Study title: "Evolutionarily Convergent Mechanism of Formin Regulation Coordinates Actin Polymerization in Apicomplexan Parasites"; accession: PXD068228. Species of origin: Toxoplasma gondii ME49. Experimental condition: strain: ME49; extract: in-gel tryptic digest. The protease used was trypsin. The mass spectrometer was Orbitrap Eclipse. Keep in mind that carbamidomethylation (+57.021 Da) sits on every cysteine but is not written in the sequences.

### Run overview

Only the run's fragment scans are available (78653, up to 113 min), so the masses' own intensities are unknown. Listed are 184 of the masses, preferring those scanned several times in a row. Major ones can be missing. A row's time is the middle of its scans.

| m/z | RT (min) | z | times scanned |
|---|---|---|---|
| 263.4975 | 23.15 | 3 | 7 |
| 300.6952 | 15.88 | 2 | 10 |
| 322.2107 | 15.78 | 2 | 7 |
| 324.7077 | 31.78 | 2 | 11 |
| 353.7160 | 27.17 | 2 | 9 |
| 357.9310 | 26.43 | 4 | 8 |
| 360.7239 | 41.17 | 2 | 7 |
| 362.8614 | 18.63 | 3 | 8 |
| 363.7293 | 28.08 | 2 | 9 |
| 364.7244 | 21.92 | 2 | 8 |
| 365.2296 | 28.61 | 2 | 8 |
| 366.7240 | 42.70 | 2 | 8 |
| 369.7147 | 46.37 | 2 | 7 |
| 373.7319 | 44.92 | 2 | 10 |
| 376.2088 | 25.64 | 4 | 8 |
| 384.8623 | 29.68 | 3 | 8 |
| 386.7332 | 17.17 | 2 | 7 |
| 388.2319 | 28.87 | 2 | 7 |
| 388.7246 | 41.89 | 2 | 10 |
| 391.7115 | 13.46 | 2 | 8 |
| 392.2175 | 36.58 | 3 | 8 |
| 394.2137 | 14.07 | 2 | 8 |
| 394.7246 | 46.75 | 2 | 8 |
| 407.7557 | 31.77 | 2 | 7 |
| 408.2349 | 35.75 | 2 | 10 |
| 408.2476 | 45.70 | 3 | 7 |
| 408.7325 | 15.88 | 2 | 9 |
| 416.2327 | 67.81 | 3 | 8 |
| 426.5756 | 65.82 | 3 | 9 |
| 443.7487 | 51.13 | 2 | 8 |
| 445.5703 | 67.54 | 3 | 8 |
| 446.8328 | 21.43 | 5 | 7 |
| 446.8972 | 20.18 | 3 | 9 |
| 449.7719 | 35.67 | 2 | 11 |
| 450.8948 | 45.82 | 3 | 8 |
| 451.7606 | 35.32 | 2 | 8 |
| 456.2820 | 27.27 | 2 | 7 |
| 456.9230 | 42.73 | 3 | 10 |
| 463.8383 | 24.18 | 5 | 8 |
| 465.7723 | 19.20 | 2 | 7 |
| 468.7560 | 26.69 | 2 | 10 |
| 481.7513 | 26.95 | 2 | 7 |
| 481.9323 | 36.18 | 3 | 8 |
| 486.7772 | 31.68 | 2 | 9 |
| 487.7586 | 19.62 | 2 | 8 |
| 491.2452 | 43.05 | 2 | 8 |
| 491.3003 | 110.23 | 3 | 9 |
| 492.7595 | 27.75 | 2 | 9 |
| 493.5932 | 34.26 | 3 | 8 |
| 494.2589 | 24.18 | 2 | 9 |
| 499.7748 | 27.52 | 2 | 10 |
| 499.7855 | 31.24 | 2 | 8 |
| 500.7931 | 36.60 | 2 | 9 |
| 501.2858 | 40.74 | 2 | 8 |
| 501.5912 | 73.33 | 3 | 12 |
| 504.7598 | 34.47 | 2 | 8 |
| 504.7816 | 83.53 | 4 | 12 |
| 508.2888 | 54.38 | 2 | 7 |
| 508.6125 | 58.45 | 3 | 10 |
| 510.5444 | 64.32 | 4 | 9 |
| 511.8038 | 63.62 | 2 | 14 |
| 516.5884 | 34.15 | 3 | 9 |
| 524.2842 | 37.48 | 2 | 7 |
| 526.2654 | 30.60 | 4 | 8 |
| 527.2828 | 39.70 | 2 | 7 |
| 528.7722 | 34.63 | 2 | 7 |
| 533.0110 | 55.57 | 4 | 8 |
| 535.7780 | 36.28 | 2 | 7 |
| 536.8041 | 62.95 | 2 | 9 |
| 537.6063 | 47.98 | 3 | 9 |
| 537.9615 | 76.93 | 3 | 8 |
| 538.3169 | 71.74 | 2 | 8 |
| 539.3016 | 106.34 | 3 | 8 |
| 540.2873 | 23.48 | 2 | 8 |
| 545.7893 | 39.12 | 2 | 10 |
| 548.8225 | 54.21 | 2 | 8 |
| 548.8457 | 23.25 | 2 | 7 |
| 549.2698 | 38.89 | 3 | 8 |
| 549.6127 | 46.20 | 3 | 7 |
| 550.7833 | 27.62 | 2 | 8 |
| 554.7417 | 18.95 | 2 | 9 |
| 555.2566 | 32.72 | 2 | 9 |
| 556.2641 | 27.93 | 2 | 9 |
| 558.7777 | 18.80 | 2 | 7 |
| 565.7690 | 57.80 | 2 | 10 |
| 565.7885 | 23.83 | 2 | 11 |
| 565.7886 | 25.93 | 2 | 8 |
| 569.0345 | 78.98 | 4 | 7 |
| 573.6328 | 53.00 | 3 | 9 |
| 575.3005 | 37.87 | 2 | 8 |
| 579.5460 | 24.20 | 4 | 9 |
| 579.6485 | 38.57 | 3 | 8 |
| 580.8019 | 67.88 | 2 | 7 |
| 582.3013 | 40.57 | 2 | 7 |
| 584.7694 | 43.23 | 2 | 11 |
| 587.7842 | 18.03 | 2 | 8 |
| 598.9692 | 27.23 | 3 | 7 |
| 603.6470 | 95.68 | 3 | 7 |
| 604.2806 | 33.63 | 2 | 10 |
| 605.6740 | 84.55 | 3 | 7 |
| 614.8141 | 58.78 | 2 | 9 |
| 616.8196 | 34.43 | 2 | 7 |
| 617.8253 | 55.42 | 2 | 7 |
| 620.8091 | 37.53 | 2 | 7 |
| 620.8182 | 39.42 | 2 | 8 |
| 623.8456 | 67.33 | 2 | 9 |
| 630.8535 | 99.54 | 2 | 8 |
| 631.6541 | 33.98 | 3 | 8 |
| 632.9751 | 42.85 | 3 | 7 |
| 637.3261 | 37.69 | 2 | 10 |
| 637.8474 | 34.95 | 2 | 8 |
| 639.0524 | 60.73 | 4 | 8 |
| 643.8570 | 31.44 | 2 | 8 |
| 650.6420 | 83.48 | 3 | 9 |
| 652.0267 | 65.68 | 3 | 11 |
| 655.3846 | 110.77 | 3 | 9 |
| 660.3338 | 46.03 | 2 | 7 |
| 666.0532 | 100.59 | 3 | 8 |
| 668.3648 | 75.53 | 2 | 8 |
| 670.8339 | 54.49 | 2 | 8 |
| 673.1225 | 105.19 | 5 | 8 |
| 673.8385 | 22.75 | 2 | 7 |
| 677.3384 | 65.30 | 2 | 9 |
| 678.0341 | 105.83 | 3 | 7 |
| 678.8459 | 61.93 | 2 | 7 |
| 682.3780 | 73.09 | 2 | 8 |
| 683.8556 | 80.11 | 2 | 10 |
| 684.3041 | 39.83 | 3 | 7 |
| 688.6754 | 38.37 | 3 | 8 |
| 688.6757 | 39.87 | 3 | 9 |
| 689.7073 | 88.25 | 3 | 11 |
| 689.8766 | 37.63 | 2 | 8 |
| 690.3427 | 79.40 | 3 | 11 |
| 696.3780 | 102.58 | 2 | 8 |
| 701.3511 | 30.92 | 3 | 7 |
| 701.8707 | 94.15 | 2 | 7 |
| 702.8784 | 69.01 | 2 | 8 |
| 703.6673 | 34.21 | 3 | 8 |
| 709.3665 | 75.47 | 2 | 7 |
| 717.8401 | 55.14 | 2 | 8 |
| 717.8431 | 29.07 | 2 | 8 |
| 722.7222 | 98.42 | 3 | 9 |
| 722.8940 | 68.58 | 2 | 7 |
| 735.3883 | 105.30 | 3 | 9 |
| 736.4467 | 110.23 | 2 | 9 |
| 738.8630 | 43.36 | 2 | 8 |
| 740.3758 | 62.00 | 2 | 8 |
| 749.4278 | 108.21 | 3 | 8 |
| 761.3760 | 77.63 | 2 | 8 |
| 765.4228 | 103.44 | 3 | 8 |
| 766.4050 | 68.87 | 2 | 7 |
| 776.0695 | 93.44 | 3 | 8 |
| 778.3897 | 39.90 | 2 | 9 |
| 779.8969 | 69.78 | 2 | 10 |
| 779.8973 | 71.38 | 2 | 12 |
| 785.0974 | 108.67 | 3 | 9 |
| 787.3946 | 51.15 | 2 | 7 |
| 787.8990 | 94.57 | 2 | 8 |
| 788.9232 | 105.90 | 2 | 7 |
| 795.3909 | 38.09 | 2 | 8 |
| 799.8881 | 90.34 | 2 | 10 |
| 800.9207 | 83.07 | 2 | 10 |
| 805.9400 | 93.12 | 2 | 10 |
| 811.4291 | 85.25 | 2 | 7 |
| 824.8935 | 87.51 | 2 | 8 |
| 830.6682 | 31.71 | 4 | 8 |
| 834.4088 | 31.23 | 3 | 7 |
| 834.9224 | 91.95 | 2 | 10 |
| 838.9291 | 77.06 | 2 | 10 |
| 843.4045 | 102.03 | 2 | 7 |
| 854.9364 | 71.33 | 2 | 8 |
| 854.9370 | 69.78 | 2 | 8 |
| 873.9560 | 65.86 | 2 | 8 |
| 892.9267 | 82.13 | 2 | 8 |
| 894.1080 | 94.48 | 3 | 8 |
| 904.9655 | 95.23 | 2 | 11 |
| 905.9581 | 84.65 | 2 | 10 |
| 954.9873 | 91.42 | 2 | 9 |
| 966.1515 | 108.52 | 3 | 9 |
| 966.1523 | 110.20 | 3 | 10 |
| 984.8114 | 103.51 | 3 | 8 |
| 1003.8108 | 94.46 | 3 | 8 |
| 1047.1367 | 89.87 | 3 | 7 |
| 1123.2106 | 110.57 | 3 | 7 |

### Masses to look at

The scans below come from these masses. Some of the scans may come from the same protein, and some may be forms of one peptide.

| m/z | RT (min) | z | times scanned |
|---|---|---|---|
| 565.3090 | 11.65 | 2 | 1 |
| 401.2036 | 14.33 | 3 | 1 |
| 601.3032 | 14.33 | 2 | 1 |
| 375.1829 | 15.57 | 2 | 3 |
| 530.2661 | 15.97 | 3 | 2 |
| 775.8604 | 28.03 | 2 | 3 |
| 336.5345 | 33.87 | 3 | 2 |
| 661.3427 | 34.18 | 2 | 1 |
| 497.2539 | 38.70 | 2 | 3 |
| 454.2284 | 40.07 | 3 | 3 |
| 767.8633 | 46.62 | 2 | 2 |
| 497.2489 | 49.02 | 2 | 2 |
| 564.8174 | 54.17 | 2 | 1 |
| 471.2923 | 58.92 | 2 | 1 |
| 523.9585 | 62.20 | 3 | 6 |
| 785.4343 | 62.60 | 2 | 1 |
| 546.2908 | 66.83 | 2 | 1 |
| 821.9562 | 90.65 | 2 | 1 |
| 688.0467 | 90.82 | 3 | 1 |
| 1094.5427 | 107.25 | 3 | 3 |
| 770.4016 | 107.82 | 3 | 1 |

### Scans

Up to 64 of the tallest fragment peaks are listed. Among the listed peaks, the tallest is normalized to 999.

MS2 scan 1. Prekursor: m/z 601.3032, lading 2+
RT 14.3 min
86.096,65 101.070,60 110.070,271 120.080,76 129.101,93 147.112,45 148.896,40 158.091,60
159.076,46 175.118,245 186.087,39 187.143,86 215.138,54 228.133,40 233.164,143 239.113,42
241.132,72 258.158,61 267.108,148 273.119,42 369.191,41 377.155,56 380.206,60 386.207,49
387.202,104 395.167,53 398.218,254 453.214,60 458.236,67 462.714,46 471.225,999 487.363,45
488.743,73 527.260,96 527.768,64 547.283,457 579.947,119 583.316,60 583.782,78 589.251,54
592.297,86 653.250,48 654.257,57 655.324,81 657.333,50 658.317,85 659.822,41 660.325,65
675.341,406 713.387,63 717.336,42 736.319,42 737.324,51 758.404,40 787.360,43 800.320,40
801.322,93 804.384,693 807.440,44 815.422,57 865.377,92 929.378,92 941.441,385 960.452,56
Best match: FIHEQPSSTR (0.99)
Fragment matches: 86.096 (L/I immonium), 101.070 (Q immonium), 110.070 (H immonium), 120.080 (F immonium), 158.091 (y(1)-NH3), 175.118 (y(1)), 233.164 (a(2)), 239.113 (int. HE-CO), 258.158 (y(2)-H2O), 267.108 (int. HE), 377.155 (int. HEQ-H2O), 380.206 (b(3)-H2O), 395.167 (int. HEQ), 398.218 (b(3)), 462.714 (y(8)-NH3++), 471.225 (y(8)++), 527.260 (b(4)), 527.768 (y(9)++), 547.283 (y(5)), 592.297 (prec-H2O++), 655.324 (b(5)), 657.333 (y(6)-H2O), 658.317 (y(6)-NH3), 675.341 (y(6)), 787.360 (y(7)-NH3), 804.384 (y(7)), 941.441 (y(8))

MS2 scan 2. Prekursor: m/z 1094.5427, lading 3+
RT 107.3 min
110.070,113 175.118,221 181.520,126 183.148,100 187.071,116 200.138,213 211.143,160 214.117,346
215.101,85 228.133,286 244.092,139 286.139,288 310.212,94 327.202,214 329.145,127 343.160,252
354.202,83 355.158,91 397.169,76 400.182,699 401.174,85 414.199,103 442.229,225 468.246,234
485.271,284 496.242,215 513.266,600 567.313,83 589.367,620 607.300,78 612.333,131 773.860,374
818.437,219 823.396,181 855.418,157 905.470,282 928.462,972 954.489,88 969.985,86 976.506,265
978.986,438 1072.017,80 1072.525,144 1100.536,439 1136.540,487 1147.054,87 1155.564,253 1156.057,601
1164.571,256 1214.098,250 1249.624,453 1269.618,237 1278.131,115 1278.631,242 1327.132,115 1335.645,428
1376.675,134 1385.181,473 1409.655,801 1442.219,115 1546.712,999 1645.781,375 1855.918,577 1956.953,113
Best match: ADVNIVDQVQGWTPIVHCLCASGGDTSILR (0.99)
Fragment matches: 110.070 (H immonium), 175.118 (y(1)), 183.148 (int. PI-CO), 187.071 (b(2)), 200.138 (int. NI-CO), 211.143 (int. PI), 214.117 (int. VN), 215.101 (int. DV), 228.133 (int. NI), 244.092 (int. DQ), 286.139 (b(3)), 310.212 (int. PIV), 327.202 (int. VNI), 329.145 (int. DVN), 343.160 (int. VDQ), 400.182 (b(4)), 442.229 (int. DVNI), 485.271 (a(5)), 496.242 (b(5)-NH3), 513.266 (b(5)), 589.367 (y(5)), 607.300 (int. PIVHC), 612.333 (b(6)), 773.860 (y(14)++), 818.437 (y(8)), 823.396 (y(15)++), 855.418 (b(8)), 905.470 (y(9)), 928.462 (y(17)++), 954.489 (b(9)), 969.985 (y(18)-H2O++), 976.506 (y(10)), 978.986 (y(18)++), 1072.017 (y(19)++), 1072.525 (y(19)++ M+1), 1100.536 (y(20)++), 1136.540 (y(11)), 1155.564 (y(21)-H2O++), 1156.057 (y(21)-NH3++), 1164.571 (y(21)++), 1214.098 (y(22)++), 1249.624 (y(12)), 1269.618 (y(23)-NH3++), 1278.131 (y(23)++), 1278.631 (y(23)++ M+1), 1327.132 (y(24)-NH3++), 1335.645 (y(24)++), 1376.675 (y(25)-NH3++), 1385.181 (y(25)++), 1409.655 (y(13)), 1546.712 (y(14)), 1645.781 (y(15)), 1855.918 (y(17)), 1956.953 (y(18))

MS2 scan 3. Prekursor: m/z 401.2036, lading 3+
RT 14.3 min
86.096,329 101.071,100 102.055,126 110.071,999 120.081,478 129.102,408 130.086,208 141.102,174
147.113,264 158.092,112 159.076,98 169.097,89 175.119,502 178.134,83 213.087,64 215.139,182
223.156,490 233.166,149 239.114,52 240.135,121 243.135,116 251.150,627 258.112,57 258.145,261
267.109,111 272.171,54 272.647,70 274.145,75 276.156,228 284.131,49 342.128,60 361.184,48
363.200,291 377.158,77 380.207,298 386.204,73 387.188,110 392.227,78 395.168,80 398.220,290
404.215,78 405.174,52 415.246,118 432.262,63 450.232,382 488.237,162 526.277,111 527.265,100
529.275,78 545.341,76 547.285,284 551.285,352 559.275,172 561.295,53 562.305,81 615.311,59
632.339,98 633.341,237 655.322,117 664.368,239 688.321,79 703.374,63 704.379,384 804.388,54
The same neutral mass as scan 1, at another charge and at about the same time. Recurring here: scan 1's b(3), b(4), b(5), y(1), y(5) and y(7).
Best match: FIHEQPSSTR (0.99)
Fragment matches: 86.096 (L/I immonium), 101.071 (Q immonium), 102.055 (E immonium), 110.071 (H immonium), 120.081 (F immonium), 158.092 (y(1)-NH3), 175.119 (y(1)), 233.166 (a(2)), 274.145 (y(5)++), 363.200 (y(3)), 377.158 (int. HEQ-H2O), 380.207 (b(3)-H2O), 395.168 (int. HEQ), 398.220 (b(3)), 450.232 (y(4)), 527.265 (b(4)), 529.275 (y(5)-H2O), 547.285 (y(5)), 655.322 (b(5)), 804.388 (y(7))

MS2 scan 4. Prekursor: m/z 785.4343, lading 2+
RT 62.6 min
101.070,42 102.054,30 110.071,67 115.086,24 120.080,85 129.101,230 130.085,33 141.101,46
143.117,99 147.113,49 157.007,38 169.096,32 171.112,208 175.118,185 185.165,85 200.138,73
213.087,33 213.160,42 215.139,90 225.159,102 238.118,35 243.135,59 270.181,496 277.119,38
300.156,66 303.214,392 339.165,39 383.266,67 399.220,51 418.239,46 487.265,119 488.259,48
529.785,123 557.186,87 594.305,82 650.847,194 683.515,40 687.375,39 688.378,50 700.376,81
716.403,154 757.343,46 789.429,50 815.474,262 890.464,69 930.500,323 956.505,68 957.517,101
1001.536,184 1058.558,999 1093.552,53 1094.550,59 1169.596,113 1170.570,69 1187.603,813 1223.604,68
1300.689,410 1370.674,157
Best match: GLVLEGADVNALDKR (0.99)
Fragment matches: 102.054 (E immonium), 143.117 (a(2)), 171.112 (b(2)), 175.118 (y(1)), 185.165 (int. LV-CO), 213.160 (int. LV), 215.139 (int. LE-CO), 243.135 (int. LE), 270.181 (b(3)), 300.156 (int. LEG), 303.214 (y(2)), 383.266 (b(4)), 399.220 (int. VLEG), 418.239 (y(3)), 529.785 (y(10)++), 594.305 (y(11)++), 650.847 (y(12)++), 700.376 (y(13)++), 716.403 (y(6)), 815.474 (y(7)), 930.500 (y(8)), 1001.536 (y(9)), 1058.558 (y(10)), 1169.596 (y(11)-H2O), 1170.570 (y(11)-NH3), 1187.603 (y(11)), 1300.689 (y(12))

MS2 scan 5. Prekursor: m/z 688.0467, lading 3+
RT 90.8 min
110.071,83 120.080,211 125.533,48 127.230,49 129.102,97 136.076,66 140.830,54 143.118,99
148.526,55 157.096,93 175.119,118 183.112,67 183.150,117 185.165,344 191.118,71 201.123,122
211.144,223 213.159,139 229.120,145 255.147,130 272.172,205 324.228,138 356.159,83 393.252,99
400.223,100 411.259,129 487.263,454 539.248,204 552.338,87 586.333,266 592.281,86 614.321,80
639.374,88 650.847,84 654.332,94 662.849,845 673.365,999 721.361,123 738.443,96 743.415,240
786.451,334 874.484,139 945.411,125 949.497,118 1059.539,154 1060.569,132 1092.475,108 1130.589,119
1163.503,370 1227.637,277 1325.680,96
Best match: LDVPLLSPPAGSEISVSQPR (0.99)
Fragment matches: 175.119 (y(1)), 183.150 (int. PL-CO), 201.123 (a(2)), 211.144 (int. PL), 229.120 (b(2)), 255.147 (y(2)-NH3), 272.172 (y(2)), 324.228 (int. PLL), 411.259 (int. PLLS), 487.263 (y(4)), 539.248 (int. PPAGSE), 586.333 (y(5)), 614.321 (y(12)++), 654.332 (y(13)-NH3++), 662.849 (y(13)++), 673.365 (y(6)), 738.443 (b(7)), 786.451 (y(7)), 1059.539 (y(10)), 1130.589 (y(11)), 1227.637 (y(12))

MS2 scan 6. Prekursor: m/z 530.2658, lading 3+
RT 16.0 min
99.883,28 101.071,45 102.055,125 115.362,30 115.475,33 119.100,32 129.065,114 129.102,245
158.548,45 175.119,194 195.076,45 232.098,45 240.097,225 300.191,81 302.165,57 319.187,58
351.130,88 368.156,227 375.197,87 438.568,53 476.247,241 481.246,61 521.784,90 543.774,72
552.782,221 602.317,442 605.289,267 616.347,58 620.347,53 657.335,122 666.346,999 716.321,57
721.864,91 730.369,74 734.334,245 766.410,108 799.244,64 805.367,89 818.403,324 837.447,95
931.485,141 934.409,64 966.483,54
Best match: EQQVK(me3)EAEETAER (0.90)
Fragment matches: 101.071 (Q immonium), 102.055 (a(1)), 175.119 (y(1)), 240.097 (b(2)-H2O), 300.191 (int. K(me3)E), 319.187 (b(5)-H2O++), 368.156 (b(3)-H2O), 375.197 (y(3)), 476.247 (y(4)), 543.774 (y(9)-H2O++), 552.782 (y(9)++), 602.317 (y(10)++), 605.289 (y(5)), 657.335 (y(11)-H2O++), 666.346 (y(11)++), 716.321 (y(6)-H2O), 721.864 (y(12)-NH3++), 730.369 (y(12)++), 734.334 (y(6)), 766.410 (b(6)-H2O), 805.367 (y(7)), 837.447 (b(7)-H2O), 934.409 (y(8)), 966.483 (b(8)-H2O)

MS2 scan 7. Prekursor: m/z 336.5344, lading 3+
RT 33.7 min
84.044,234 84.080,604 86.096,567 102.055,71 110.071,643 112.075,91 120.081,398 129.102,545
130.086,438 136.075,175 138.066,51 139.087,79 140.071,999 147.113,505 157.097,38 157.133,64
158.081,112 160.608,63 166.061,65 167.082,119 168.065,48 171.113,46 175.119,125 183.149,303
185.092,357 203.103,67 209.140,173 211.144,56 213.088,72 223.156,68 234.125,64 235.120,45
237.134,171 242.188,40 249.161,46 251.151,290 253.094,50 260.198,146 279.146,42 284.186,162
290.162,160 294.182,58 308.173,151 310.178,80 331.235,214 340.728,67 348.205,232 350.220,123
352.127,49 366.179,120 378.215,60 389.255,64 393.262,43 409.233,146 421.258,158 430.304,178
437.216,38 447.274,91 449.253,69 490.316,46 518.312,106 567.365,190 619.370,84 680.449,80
Best match: ETPLHVALK (0.99)
Fragment matches: 84.044 (E-H2O immonium), 84.080 (K-NH3 immonium), 86.096 (L/I immonium), 102.055 (a(1)), 110.071 (H immonium), 129.102 (y(1)-H2O), 130.086 (y(1)-NH3), 147.113 (y(1)), 203.103 (a(2)), 213.088 (b(2)-H2O), 242.188 (y(2)-H2O), 260.198 (y(2)), 284.186 (y(5)++), 308.173 (int. HVA), 331.235 (y(3)), 340.728 (y(6)++), 348.205 (int. PLH), 350.220 (int. LHV), 389.255 (y(7)++), 421.258 (int. LHVA), 430.304 (y(4)), 447.274 (int. PLHV), 449.253 (int. TPLH), 518.312 (int. PLHVA), 567.365 (y(5)), 680.449 (y(6))

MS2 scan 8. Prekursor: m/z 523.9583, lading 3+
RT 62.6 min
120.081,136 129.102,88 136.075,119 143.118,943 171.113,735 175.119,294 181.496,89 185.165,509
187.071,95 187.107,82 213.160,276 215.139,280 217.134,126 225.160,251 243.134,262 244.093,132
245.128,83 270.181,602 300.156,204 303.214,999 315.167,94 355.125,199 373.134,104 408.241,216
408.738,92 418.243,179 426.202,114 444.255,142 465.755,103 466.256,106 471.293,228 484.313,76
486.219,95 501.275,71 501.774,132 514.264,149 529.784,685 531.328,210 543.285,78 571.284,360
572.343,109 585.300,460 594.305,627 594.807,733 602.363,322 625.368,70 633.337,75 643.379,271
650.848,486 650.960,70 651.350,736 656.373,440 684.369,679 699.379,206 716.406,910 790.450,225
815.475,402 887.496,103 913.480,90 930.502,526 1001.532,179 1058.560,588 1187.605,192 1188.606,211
Same neutral mass as scan 4, at another charge and at about the same time. The peaks in common include that scan's y(7), y(8), y(9), y(10), y(10)++, y(11), y(11)++ and y(12)++.
Best match: GLVLEGADVNALDKR (0.99)
Fragment matches: 143.118 (a(2)), 171.113 (b(2)), 175.119 (y(1)), 185.165 (int. LV-CO), 187.071 (int. EG), 213.160 (int. LV), 215.139 (int. LE-CO), 243.134 (int. LE), 244.093 (int. GAD), 270.181 (b(3)), 300.156 (int. LEG), 303.214 (y(2)), 373.134 (int. EGAD), 408.241 (y(7)++), 418.243 (y(3)), 465.755 (y(8)++), 466.256 (y(8)++ M+1), 501.275 (y(9)++), 529.784 (y(10)++), 531.328 (y(4)), 585.300 (y(11)-H2O++), 594.305 (y(11)++), 594.807 (y(11)++ M+1), 602.363 (y(5)), 650.848 (y(12)++), 651.350 (y(12)++ M+1), 699.379 (y(6)-NH3), 716.406 (y(6)), 815.475 (y(7)), 913.480 (y(8)-NH3), 930.502 (y(8)), 1001.532 (y(9)), 1058.560 (y(10)), 1187.605 (y(11)), 1188.606 (y(11) M+1)

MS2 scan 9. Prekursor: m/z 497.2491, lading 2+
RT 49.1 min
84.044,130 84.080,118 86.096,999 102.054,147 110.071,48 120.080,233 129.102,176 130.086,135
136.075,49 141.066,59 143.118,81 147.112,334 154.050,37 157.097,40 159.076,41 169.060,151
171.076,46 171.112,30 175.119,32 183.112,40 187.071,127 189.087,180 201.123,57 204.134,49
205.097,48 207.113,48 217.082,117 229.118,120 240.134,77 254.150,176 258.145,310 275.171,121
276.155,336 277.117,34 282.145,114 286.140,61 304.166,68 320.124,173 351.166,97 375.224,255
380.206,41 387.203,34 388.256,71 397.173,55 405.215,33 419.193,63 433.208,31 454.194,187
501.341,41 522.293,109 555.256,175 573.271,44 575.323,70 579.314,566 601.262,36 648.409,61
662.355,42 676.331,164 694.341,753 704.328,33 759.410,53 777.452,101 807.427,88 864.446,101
Best match: EGLDGFVEK (0.99)
Fragment matches: 84.044 (E-H2O immonium), 84.080 (K-NH3 immonium), 86.096 (L/I immonium), 102.054 (a(1)), 120.080 (F immonium), 129.102 (y(1)-H2O), 130.086 (y(1)-NH3), 143.118 (int. GL-CO), 147.112 (y(1)), 159.076 (a(2)), 169.060 (b(2)-H2O), 171.112 (int. GL), 187.071 (b(2)), 201.123 (int. LD-CO), 205.097 (int. GF), 229.118 (int. LD), 258.145 (y(2)-H2O), 276.155 (y(2)), 282.145 (b(3)-H2O), 286.140 (int. GLD), 304.166 (int. GFV), 320.124 (int. DGF), 375.224 (y(3)), 397.173 (b(4)-H2O), 419.193 (int. DGFV), 433.208 (int. LDGF), 454.194 (b(5)-H2O), 522.293 (y(4)), 579.314 (y(5)), 601.262 (b(6)-H2O), 676.331 (y(6)-H2O), 694.341 (y(6)), 807.427 (y(7)), 864.446 (y(8))

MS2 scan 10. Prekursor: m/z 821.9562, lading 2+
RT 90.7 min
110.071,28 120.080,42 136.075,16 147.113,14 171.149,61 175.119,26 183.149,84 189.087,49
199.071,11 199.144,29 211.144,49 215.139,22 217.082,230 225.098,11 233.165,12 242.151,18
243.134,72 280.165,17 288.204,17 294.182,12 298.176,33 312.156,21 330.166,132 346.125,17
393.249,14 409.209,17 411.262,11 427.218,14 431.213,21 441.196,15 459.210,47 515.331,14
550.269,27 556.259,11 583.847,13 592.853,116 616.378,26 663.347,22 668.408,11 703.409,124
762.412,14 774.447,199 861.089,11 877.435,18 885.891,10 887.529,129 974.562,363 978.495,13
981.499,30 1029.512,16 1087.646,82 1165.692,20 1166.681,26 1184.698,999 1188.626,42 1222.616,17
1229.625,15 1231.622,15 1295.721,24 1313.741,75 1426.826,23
Best match: SELEPISLASTNLLR (0.99)
Fragment matches: 175.119 (y(1)), 183.149 (int. PI-CO), 189.087 (a(2)), 199.071 (b(2)-H2O), 211.144 (int. PI), 215.139 (int. EL-CO), 217.082 (b(2)), 243.134 (int. EL), 280.165 (int. PIS-H2O), 288.204 (y(2)), 298.176 (int. PIS), 312.156 (b(3)-H2O), 330.166 (b(3)), 411.262 (int. PISL), 427.218 (int. EPIS), 431.213 (a(4)), 441.196 (b(4)-H2O), 459.210 (b(4)), 515.331 (y(4)), 556.259 (b(5)), 583.847 (y(11)-H2O++), 592.853 (y(11)++), 616.378 (y(5)), 703.409 (y(6)), 774.447 (y(7)), 887.529 (y(8)), 974.562 (y(9)), 1087.646 (y(10)), 1166.681 (y(11)-H2O), 1184.698 (y(11)), 1295.721 (y(12)-H2O), 1313.741 (y(12)), 1426.826 (y(13))

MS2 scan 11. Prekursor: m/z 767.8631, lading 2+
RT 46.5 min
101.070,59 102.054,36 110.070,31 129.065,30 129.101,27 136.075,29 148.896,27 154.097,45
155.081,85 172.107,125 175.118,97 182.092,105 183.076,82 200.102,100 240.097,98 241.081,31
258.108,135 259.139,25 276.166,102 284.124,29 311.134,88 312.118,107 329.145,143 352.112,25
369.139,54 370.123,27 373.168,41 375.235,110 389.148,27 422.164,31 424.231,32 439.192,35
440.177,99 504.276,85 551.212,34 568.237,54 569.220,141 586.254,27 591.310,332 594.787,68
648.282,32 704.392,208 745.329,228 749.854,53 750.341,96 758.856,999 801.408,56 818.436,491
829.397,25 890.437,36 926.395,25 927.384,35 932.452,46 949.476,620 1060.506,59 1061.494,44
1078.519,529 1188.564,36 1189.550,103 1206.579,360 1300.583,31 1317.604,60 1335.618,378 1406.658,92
Best match: QAEQEMNLSEVTR (0.99)
Fragment matches: 101.070 (a(1)), 102.054 (E immonium), 172.107 (a(2)), 175.118 (y(1)), 182.092 (b(2)-H2O), 183.076 (b(2)-NH3), 200.102 (b(2)), 240.097 (int. EQ-H2O), 258.108 (int. EQ), 259.139 (y(2)-NH3), 276.166 (y(2)), 311.134 (b(3)-H2O), 312.118 (b(3)-NH3), 329.145 (b(3)), 375.235 (y(3)), 389.148 (int. QEM), 439.192 (b(4)-H2O), 440.177 (b(4)-NH3), 504.276 (y(4)), 568.237 (b(5)-H2O), 569.220 (b(5)-NH3), 591.310 (y(5)), 594.787 (y(10)-H2O++), 704.392 (y(6)), 758.856 (prec-H2O++), 801.408 (y(7)-NH3), 818.436 (y(7)), 926.395 (b(8)-H2O), 927.384 (b(8)-NH3), 932.452 (y(8)-NH3), 949.476 (y(8)), 1060.506 (y(9)-H2O), 1061.494 (y(9)-NH3), 1078.519 (y(9)), 1188.564 (y(10)-H2O), 1189.550 (y(10)-NH3), 1206.579 (y(10)), 1317.604 (y(11)-H2O), 1335.618 (y(11)), 1406.658 (y(12))

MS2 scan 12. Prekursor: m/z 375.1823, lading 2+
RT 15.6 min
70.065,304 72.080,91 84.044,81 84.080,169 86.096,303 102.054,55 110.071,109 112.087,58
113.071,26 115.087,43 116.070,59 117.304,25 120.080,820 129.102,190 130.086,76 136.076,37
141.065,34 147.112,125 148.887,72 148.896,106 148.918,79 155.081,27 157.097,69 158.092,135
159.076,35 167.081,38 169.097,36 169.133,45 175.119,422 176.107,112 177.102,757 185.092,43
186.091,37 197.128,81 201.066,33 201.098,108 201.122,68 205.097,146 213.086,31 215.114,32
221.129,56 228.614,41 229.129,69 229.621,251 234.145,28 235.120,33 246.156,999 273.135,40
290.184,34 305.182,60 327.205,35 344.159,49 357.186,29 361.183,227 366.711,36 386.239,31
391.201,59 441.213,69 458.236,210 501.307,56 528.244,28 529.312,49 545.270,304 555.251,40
Best match: GFSPDAR (0.99)
Fragment matches: 70.065 (P immonium), 112.087 (R-NH3 immonium), 120.080 (F immonium), 157.097 (int. SP-CO), 158.092 (y(1)-NH3), 167.081 (int. SP-H2O), 175.119 (y(1)), 177.102 (a(2)), 185.092 (int. SP), 205.097 (b(2)), 213.086 (int. PD), 229.129 (y(2)-NH3), 229.621 (y(4)++), 246.156 (y(2)), 273.135 (y(5)++), 344.159 (y(3)-NH3), 361.183 (y(3)), 441.213 (y(4)-NH3), 458.236 (y(4)), 528.244 (y(5)-NH3), 545.270 (y(5))

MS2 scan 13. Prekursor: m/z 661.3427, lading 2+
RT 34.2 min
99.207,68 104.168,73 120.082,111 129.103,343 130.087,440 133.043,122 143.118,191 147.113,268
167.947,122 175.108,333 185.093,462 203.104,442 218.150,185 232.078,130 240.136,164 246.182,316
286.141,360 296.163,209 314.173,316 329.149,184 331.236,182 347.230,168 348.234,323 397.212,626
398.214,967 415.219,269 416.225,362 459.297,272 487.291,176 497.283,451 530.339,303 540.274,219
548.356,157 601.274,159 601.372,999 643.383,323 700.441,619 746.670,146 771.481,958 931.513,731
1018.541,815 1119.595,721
Best match: TTTSCAVAAQLAK (0.99)
Fragment matches: 129.103 (y(1)-H2O), 130.087 (y(1)-NH3), 133.043 (C(cam) immonium), 147.113 (y(1)), 175.108 (a(2)), 185.093 (b(2)-H2O), 203.104 (b(2)), 218.150 (y(2)), 232.078 (int. CA), 286.141 (b(3)-H2O), 331.236 (y(3)), 459.297 (y(4)), 530.339 (y(5)), 601.372 (y(6)), 700.441 (y(7)), 771.481 (y(8)), 931.513 (y(9)), 1018.541 (y(10)), 1119.595 (y(11))

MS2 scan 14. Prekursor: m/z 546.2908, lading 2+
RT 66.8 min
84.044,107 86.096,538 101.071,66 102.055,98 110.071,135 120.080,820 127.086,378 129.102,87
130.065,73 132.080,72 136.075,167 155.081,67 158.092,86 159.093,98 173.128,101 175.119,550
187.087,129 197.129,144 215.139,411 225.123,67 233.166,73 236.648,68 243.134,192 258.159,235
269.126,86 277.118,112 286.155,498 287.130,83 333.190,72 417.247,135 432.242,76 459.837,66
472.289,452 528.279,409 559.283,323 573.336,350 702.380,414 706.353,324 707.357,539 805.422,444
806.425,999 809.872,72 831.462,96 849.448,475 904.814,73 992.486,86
Best match: ELFETPSLR (0.99)
Fragment matches: 84.044 (E-H2O immonium), 86.096 (L/I immonium), 102.055 (a(1)), 120.080 (F immonium), 158.092 (y(1)-NH3), 175.119 (y(1)), 215.139 (a(2)), 225.123 (b(2)-H2O), 236.648 (y(4)++), 243.134 (b(2)), 277.118 (int. FE), 472.289 (y(4)), 573.336 (y(5)), 702.380 (y(6)), 849.448 (y(7))

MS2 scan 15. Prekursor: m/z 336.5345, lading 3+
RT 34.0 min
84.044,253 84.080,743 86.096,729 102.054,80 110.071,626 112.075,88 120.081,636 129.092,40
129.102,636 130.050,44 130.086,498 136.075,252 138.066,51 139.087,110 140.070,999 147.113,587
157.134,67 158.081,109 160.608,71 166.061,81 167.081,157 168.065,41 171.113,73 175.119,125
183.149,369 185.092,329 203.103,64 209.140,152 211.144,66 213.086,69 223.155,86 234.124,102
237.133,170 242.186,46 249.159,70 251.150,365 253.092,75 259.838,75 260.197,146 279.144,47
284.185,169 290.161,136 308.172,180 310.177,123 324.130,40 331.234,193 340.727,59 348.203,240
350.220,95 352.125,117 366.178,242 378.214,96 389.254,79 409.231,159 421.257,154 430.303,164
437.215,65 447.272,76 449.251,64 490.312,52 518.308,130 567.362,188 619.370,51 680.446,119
The same precursor as scan 7 and at about the same time. The peaks in common include scan 7's y(2), y(3), y(4), y(5), y(5)++, y(6), y(6)++ and y(7)++.
Best match: ETPLHVALK (0.99)
Fragment matches: 84.044 (E-H2O immonium), 84.080 (K-NH3 immonium), 86.096 (L/I immonium), 102.054 (a(1)), 110.071 (H immonium), 129.102 (y(1)-H2O), 130.086 (y(1)-NH3), 147.113 (y(1)), 203.103 (a(2)), 213.086 (b(2)-H2O), 242.186 (y(2)-H2O), 259.838 (y(7)+++), 260.197 (y(2)), 284.185 (y(5)++), 308.172 (int. HVA), 331.234 (y(3)), 340.727 (y(6)++), 348.203 (int. PLH), 350.220 (int. LHV), 389.254 (y(7)++), 421.257 (int. LHVA), 430.303 (y(4)), 447.272 (int. PLHV), 449.251 (int. TPLH), 518.308 (int. PLHVA), 567.362 (y(5)), 680.446 (y(6))

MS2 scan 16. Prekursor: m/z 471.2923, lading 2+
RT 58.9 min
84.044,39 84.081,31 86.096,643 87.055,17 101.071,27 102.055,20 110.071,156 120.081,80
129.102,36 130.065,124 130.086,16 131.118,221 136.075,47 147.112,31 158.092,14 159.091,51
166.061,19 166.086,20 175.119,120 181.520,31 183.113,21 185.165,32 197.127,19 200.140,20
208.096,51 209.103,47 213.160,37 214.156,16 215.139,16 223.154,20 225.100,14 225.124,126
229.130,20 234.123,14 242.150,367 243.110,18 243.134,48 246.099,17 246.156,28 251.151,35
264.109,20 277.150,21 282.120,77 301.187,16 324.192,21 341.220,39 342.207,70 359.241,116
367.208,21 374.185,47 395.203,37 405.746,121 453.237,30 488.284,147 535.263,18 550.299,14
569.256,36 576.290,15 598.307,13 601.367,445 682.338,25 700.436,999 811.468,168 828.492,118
Best match: LQVLEIAR (0.99)
Fragment matches: 84.044 (E-H2O immonium), 86.096 (L/I immonium), 101.071 (Q immonium), 102.055 (E immonium), 158.092 (y(1)-NH3), 175.119 (y(1)), 185.165 (int. VL-CO), 213.160 (int. VL), 214.156 (a(2)), 215.139 (int. LE-CO), 225.124 (b(2)-NH3), 229.130 (y(2)-NH3), 242.150 (b(2)), 243.134 (int. LE), 246.156 (y(2)), 301.187 (y(5)++), 324.192 (b(3)-NH3), 341.220 (b(3)), 342.207 (y(6)-NH3++), 359.241 (y(3)), 405.746 (y(7)-H2O++), 488.284 (y(4)), 601.367 (y(5)), 700.436 (y(6)), 811.468 (y(7)-NH3), 828.492 (y(7))

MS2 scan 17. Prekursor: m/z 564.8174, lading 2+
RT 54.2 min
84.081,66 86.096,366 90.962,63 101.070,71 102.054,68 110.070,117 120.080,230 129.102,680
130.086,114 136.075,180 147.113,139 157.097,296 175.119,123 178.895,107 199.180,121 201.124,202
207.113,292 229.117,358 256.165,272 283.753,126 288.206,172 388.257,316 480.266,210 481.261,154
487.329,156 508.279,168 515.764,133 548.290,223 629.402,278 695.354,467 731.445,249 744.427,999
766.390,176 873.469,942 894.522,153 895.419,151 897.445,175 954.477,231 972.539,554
Best match: GVVEDAAVGALK (0.99)
Fragment matches: 84.081 (K-NH3 immonium), 86.096 (L/I immonium), 102.054 (E immonium), 129.102 (a(2)), 130.086 (y(1)-NH3), 147.113 (y(1)), 157.097 (b(2)), 201.124 (int. VE-CO), 229.117 (int. VE), 256.165 (b(3)), 388.257 (y(4)), 487.329 (y(5)), 629.402 (y(7)), 744.427 (y(8)), 873.469 (y(9)), 972.539 (y(10))

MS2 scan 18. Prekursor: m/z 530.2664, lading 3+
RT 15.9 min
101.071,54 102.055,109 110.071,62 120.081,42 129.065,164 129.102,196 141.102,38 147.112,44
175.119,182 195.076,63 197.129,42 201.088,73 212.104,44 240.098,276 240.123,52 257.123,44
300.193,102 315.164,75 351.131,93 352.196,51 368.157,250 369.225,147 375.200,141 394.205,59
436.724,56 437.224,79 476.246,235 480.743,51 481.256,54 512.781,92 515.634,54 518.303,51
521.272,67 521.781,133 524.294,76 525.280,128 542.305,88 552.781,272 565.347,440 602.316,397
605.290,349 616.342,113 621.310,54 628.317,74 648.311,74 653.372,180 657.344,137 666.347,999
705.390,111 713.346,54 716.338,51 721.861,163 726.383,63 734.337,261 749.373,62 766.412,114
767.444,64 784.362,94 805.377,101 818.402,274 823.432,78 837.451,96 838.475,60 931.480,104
Same precursor as scan 6 and at about the same time. Shared peaks include scan 6's y(3), y(4), y(5), y(6), y(7), y(9)++, y(10)++ and y(11)++.
Best match: EQQVK(me3)EAEETAER (0.90)
Fragment matches: 101.071 (Q immonium), 102.055 (a(1)), 175.119 (y(1)), 201.088 (int. EA), 240.098 (b(2)-H2O), 257.123 (int. QQ), 300.193 (int. K(me3)E), 368.157 (b(3)-H2O), 375.200 (y(3)), 476.246 (y(4)), 552.781 (y(9)++), 602.316 (y(10)++), 605.290 (y(5)), 657.344 (y(11)-H2O++), 666.347 (y(11)++), 721.861 (y(12)-NH3++), 734.337 (y(6)), 766.412 (b(6)-H2O), 805.377 (y(7)), 837.451 (b(7)-H2O)

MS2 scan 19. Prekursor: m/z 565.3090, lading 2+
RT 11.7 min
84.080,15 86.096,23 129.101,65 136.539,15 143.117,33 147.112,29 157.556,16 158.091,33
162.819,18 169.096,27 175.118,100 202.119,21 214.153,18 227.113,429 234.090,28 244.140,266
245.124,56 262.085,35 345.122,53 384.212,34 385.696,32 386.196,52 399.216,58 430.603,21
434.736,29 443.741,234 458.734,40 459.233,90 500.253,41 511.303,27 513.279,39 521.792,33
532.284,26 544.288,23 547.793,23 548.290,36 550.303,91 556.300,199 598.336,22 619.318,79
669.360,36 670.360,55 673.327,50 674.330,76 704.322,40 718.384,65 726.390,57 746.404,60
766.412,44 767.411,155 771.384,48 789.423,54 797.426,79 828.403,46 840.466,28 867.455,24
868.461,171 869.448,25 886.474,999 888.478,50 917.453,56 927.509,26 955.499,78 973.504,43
Best match: SRPAVSQAASR (0.99)
Fragment matches: 158.091 (y(1)-NH3), 169.096 (int. PA), 175.118 (y(1)), 227.113 (b(2)-NH3), 244.140 (b(2)), 245.124 (y(2)-NH3), 399.216 (b(8)++), 434.736 (b(9)++), 443.741 (y(9)++), 511.303 (b(5)), 513.279 (y(10)-NH3++), 521.792 (y(10)++), 532.284 (y(5)), 556.300 (prec-H2O++), 598.336 (b(6)), 619.318 (y(6)), 718.384 (y(7)), 726.390 (b(7)), 789.423 (y(8)), 797.426 (b(8)), 840.466 (a(9)), 868.461 (b(9)), 869.448 (y(9)-NH3), 886.474 (y(9)), 955.499 (b(10))

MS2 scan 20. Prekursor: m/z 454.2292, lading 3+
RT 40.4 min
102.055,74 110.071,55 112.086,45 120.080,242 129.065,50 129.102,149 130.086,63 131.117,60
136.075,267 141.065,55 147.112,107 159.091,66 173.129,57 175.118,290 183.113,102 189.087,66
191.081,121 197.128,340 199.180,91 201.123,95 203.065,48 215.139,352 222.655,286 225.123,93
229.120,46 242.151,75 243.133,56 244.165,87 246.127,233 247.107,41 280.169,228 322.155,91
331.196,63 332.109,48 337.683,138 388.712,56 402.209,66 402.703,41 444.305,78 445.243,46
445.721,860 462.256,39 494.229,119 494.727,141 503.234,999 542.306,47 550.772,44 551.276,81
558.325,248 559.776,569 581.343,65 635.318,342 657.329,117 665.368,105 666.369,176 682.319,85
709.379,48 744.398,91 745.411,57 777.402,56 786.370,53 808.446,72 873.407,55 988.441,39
Best match: ELLDSEDDLRR (0.99)
Fragment matches: 102.055 (a(1)), 112.086 (R-NH3 immonium), 175.118 (y(1)), 201.123 (int. LD-CO), 203.065 (int. DS), 215.139 (a(2)), 222.655 (y(3)++), 225.123 (b(2)-H2O), 229.120 (int. LD), 243.133 (b(2)), 280.169 (y(4)++), 332.109 (int. DSE), 337.683 (y(5)++), 402.209 (y(6)++), 444.305 (y(3)), 445.721 (y(7)++), 494.229 (y(8)-H2O++), 494.727 (y(8)-NH3++), 503.234 (y(8)++), 542.306 (y(4)-NH3), 550.772 (y(9)-H2O++), 559.776 (y(9)++), 657.329 (y(5)-NH3), 786.370 (y(6)-NH3), 873.407 (y(7)-NH3), 988.441 (y(8)-NH3)

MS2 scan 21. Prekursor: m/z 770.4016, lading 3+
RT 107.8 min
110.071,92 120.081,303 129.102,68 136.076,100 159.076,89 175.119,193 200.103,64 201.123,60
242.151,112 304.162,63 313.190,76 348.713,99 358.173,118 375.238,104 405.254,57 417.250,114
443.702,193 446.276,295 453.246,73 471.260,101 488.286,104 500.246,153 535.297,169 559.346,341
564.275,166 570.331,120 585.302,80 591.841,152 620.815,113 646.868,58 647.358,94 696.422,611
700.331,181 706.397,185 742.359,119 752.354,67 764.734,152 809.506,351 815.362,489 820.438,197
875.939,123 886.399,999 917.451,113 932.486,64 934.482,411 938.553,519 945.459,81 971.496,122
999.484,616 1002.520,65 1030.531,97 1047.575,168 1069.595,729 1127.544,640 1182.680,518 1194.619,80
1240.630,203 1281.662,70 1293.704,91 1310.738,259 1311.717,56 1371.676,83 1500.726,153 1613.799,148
Best match: RDEALDDALQLMELHLASIR (0.99)
Fragment matches: 110.071 (H immonium), 175.119 (y(1)), 242.151 (int. LQ), 313.190 (int. ALQ), 348.713 (y(6)++), 375.238 (y(3)), 405.254 (y(7)++), 443.702 (b(8)++), 446.276 (y(4)), 500.246 (b(9)++), 535.297 (y(9)++), 564.275 (b(10)++), 585.302 (b(5)), 591.841 (y(10)++), 620.815 (b(11)++), 646.868 (y(11)-H2O++), 647.358 (y(11)-NH3++), 696.422 (y(6)), 700.331 (b(6)), 764.734 (prec-NH3+++), 809.506 (y(7)), 815.362 (b(7)), 875.939 (b(15)++), 886.399 (b(8)), 932.486 (b(16)++), 938.553 (y(8)), 999.484 (b(9)), 1069.595 (y(9)), 1127.544 (b(10)), 1182.680 (y(10)), 1240.630 (b(11)), 1293.704 (y(11)-NH3), 1310.738 (y(11)), 1371.676 (b(12)), 1500.726 (b(13)), 1613.799 (b(14))

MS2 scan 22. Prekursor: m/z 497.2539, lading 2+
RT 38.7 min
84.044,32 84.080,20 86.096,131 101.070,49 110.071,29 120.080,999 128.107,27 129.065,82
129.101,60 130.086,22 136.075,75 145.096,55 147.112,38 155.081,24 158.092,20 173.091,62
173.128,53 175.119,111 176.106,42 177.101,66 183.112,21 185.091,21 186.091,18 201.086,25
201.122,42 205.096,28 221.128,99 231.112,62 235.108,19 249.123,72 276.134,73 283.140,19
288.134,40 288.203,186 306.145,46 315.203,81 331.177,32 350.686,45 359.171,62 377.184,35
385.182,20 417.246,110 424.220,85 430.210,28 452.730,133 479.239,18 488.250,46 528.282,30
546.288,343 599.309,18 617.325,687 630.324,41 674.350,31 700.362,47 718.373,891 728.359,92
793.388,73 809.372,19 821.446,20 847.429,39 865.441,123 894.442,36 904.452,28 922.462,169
Best match: AGFTAEELR (0.99)
Fragment matches: 84.044 (E-H2O immonium), 86.096 (L/I immonium), 101.070 (a(2)), 120.080 (F immonium), 129.065 (b(2)), 145.096 (int. TA-CO), 155.081 (int. TA-H2O), 158.092 (y(1)-NH3), 173.091 (int. TA), 175.119 (y(1)), 177.101 (int. GF-CO), 201.086 (int. AE), 205.096 (int. GF), 221.128 (int. FT-CO), 231.112 (int. FT-H2O), 249.123 (int. FT), 276.134 (b(3)), 288.134 (int. GFT-H2O), 288.203 (y(2)), 306.145 (int. GFT), 350.686 (y(6)-H2O++), 359.171 (b(4)-H2O), 377.184 (b(4)), 417.246 (y(3)), 424.220 (y(7)-H2O++), 430.210 (b(5)-H2O), 452.730 (y(8)-H2O++), 488.250 (prec-H2O++), 528.282 (y(4)-H2O), 546.288 (y(4)), 599.309 (y(5)-H2O), 617.325 (y(5)), 700.362 (y(6)-H2O), 718.373 (y(6)), 847.429 (y(7)-H2O), 865.441 (y(7)), 904.452 (y(8)-H2O), 922.462 (y(8))

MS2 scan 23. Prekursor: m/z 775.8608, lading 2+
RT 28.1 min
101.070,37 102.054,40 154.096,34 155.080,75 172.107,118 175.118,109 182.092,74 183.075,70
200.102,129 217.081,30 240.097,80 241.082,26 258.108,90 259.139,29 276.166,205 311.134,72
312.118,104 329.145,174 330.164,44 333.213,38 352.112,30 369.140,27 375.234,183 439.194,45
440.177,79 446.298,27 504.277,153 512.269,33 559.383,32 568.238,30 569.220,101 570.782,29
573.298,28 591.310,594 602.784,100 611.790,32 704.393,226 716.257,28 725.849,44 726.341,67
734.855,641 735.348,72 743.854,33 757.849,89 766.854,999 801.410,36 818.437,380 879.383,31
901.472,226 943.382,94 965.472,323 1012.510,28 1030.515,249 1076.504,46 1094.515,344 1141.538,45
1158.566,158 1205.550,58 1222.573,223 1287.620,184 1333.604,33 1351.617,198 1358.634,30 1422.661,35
Compared with scan 11, the neutral mass is about 16.00 Da heavier. Shared peaks include scan 11's b(3), y(1), y(2), y(3), y(4), y(5), y(6) and y(7). Moved by the same mass: scan 11's y(8) to 965.472, y(9) to 1094.515, y(10) to 1222.573, y(11) to 1351.617, y(12) to 1422.661.
Best match: QAEQEM(ox)NLSEVTR (0.99)
Fragment matches: 101.070 (a(1)), 102.054 (E immonium), 172.107 (a(2)), 175.118 (y(1)), 182.092 (b(2)-H2O), 183.075 (b(2)-NH3), 200.102 (b(2)), 217.081 (int. SE), 240.097 (int. EQ-H2O), 258.108 (int. EQ), 259.139 (y(2)-NH3), 276.166 (y(2)), 311.134 (b(3)-H2O), 312.118 (b(3)-NH3), 329.145 (b(3)), 330.164 (int. LSE), 375.234 (y(3)), 439.194 (b(4)-H2O), 440.177 (b(4)-NH3), 504.277 (y(4)), 568.238 (b(5)-H2O), 569.220 (b(5)-NH3), 573.298 (y(5)-H2O), 591.310 (y(5)), 602.784 (y(10)-H2O++), 611.790 (y(10)++), 704.393 (y(6)), 716.257 (b(6)-NH3), 766.854 (prec-H2O++), 801.410 (y(7)-NH3), 818.437 (y(7)), 901.472 (y(8)-CH4SO), 943.382 (b(8)-NH3), 965.472 (y(8)), 1030.515 (y(9)-CH4SO), 1076.504 (y(9)-H2O), 1094.515 (y(9)), 1205.550 (y(10)-NH3), 1222.573 (y(10)), 1287.620 (y(11)-CH4SO), 1333.604 (y(11)-H2O), 1351.617 (y(11)), 1422.661 (y(12))

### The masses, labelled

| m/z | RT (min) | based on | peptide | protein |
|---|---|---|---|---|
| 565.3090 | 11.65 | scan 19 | SRPAVSQAASR | CorA family Mg2+ transporter protein (S8EYG0) |
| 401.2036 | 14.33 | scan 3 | FIHEQPSSTR | CorA family Mg2+ transporter protein (S8EYG0) |
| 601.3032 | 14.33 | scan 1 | FIHEQPSSTR | CorA family Mg2+ transporter protein (S8EYG0) |
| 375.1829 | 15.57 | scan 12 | GFSPDAR | Ankyrin repeat-containing protein (S8EQB0) |
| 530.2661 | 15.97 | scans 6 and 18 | EQQVK(me3)EAEETAER | Ankyrin repeat-containing protein (S8EQB0) |
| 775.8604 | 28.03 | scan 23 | QAEQEM(ox)NLSEVTR | Ankyrin repeat-containing protein (S8EQB0) |
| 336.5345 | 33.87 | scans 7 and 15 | ETPLHVALK | Ankyrin repeat-containing protein (S8EQB0) |
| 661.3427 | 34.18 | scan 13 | TTTSCAVAAQLAK | ATPase ASNA1 homolog (A0A125YT96) |
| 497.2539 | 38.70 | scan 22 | AGFTAEELR | Ankyrin repeat-containing protein (S8EQB0) |
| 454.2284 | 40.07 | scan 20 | ELLDSEDDLRR | CorA family Mg2+ transporter protein (S8EYG0) |
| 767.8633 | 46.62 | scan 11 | QAEQEMNLSEVTR | Ankyrin repeat-containing protein (S8EQB0) |
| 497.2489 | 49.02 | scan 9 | EGLDGFVEK | Ankyrin repeat-containing protein (S8EQB0) |
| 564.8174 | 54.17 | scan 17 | GVVEDAAVGALK | CorA family Mg2+ transporter protein (S8EYG0) |
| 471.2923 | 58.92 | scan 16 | LQVLEIAR | CorA family Mg2+ transporter protein (S8EYG0) |
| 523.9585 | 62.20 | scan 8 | GLVLEGADVNALDKR | Ankyrin repeat-containing protein (S8EQB0) |
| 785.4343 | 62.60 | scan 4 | GLVLEGADVNALDKR | Ankyrin repeat-containing protein (S8EQB0) |
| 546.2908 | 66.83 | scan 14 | ELFETPSLR | ATPase ASNA1 homolog (A0A125YT96) |
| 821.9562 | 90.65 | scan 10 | SELEPISLASTNLLR | CorA family Mg2+ transporter protein (S8EYG0) |
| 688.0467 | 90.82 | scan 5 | LDVPLLSPPAGSEISVSQPR | CorA family Mg2+ transporter protein (S8EYG0) |
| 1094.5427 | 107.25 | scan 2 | ADVNIVDQVQGWTPIVHCLCASGGDTSILR | Ankyrin repeat-containing protein (S8EQB0) |
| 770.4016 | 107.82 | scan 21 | RDEALDDALQLMELHLASIR | CorA family Mg2+ transporter protein (S8EYG0) |

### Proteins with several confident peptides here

- Scans 1, 3, 5, 10, 16, 17, 19, 20 and 21: 8 peptides of CorA family Mg2+ transporter protein (TGME49_305190, S8EYG0). These scans cover residues 238-257, 294-304, 308-315, 339-350, 650-674, 702-712 and 758-777 of its 846 residues.
- Scans 2, 4, 6, 7, 8, 9, 11, 12, 15, 18, 22 and 23: 8 peptides of Ankyrin repeat-containing protein (TGME49_216680, S8EQB0). These scans cover residues 18-32, 58-87, 138-146, 215-223, 228-234, 237-258 and 273-285 of its 397 residues.
- Scans 13 and 14: 2 peptides of ATPase ASNA1 homolog (TGME49_231190, A0A125YT96). These scans cover residues 12-20 and 33-45 of its 397 residues.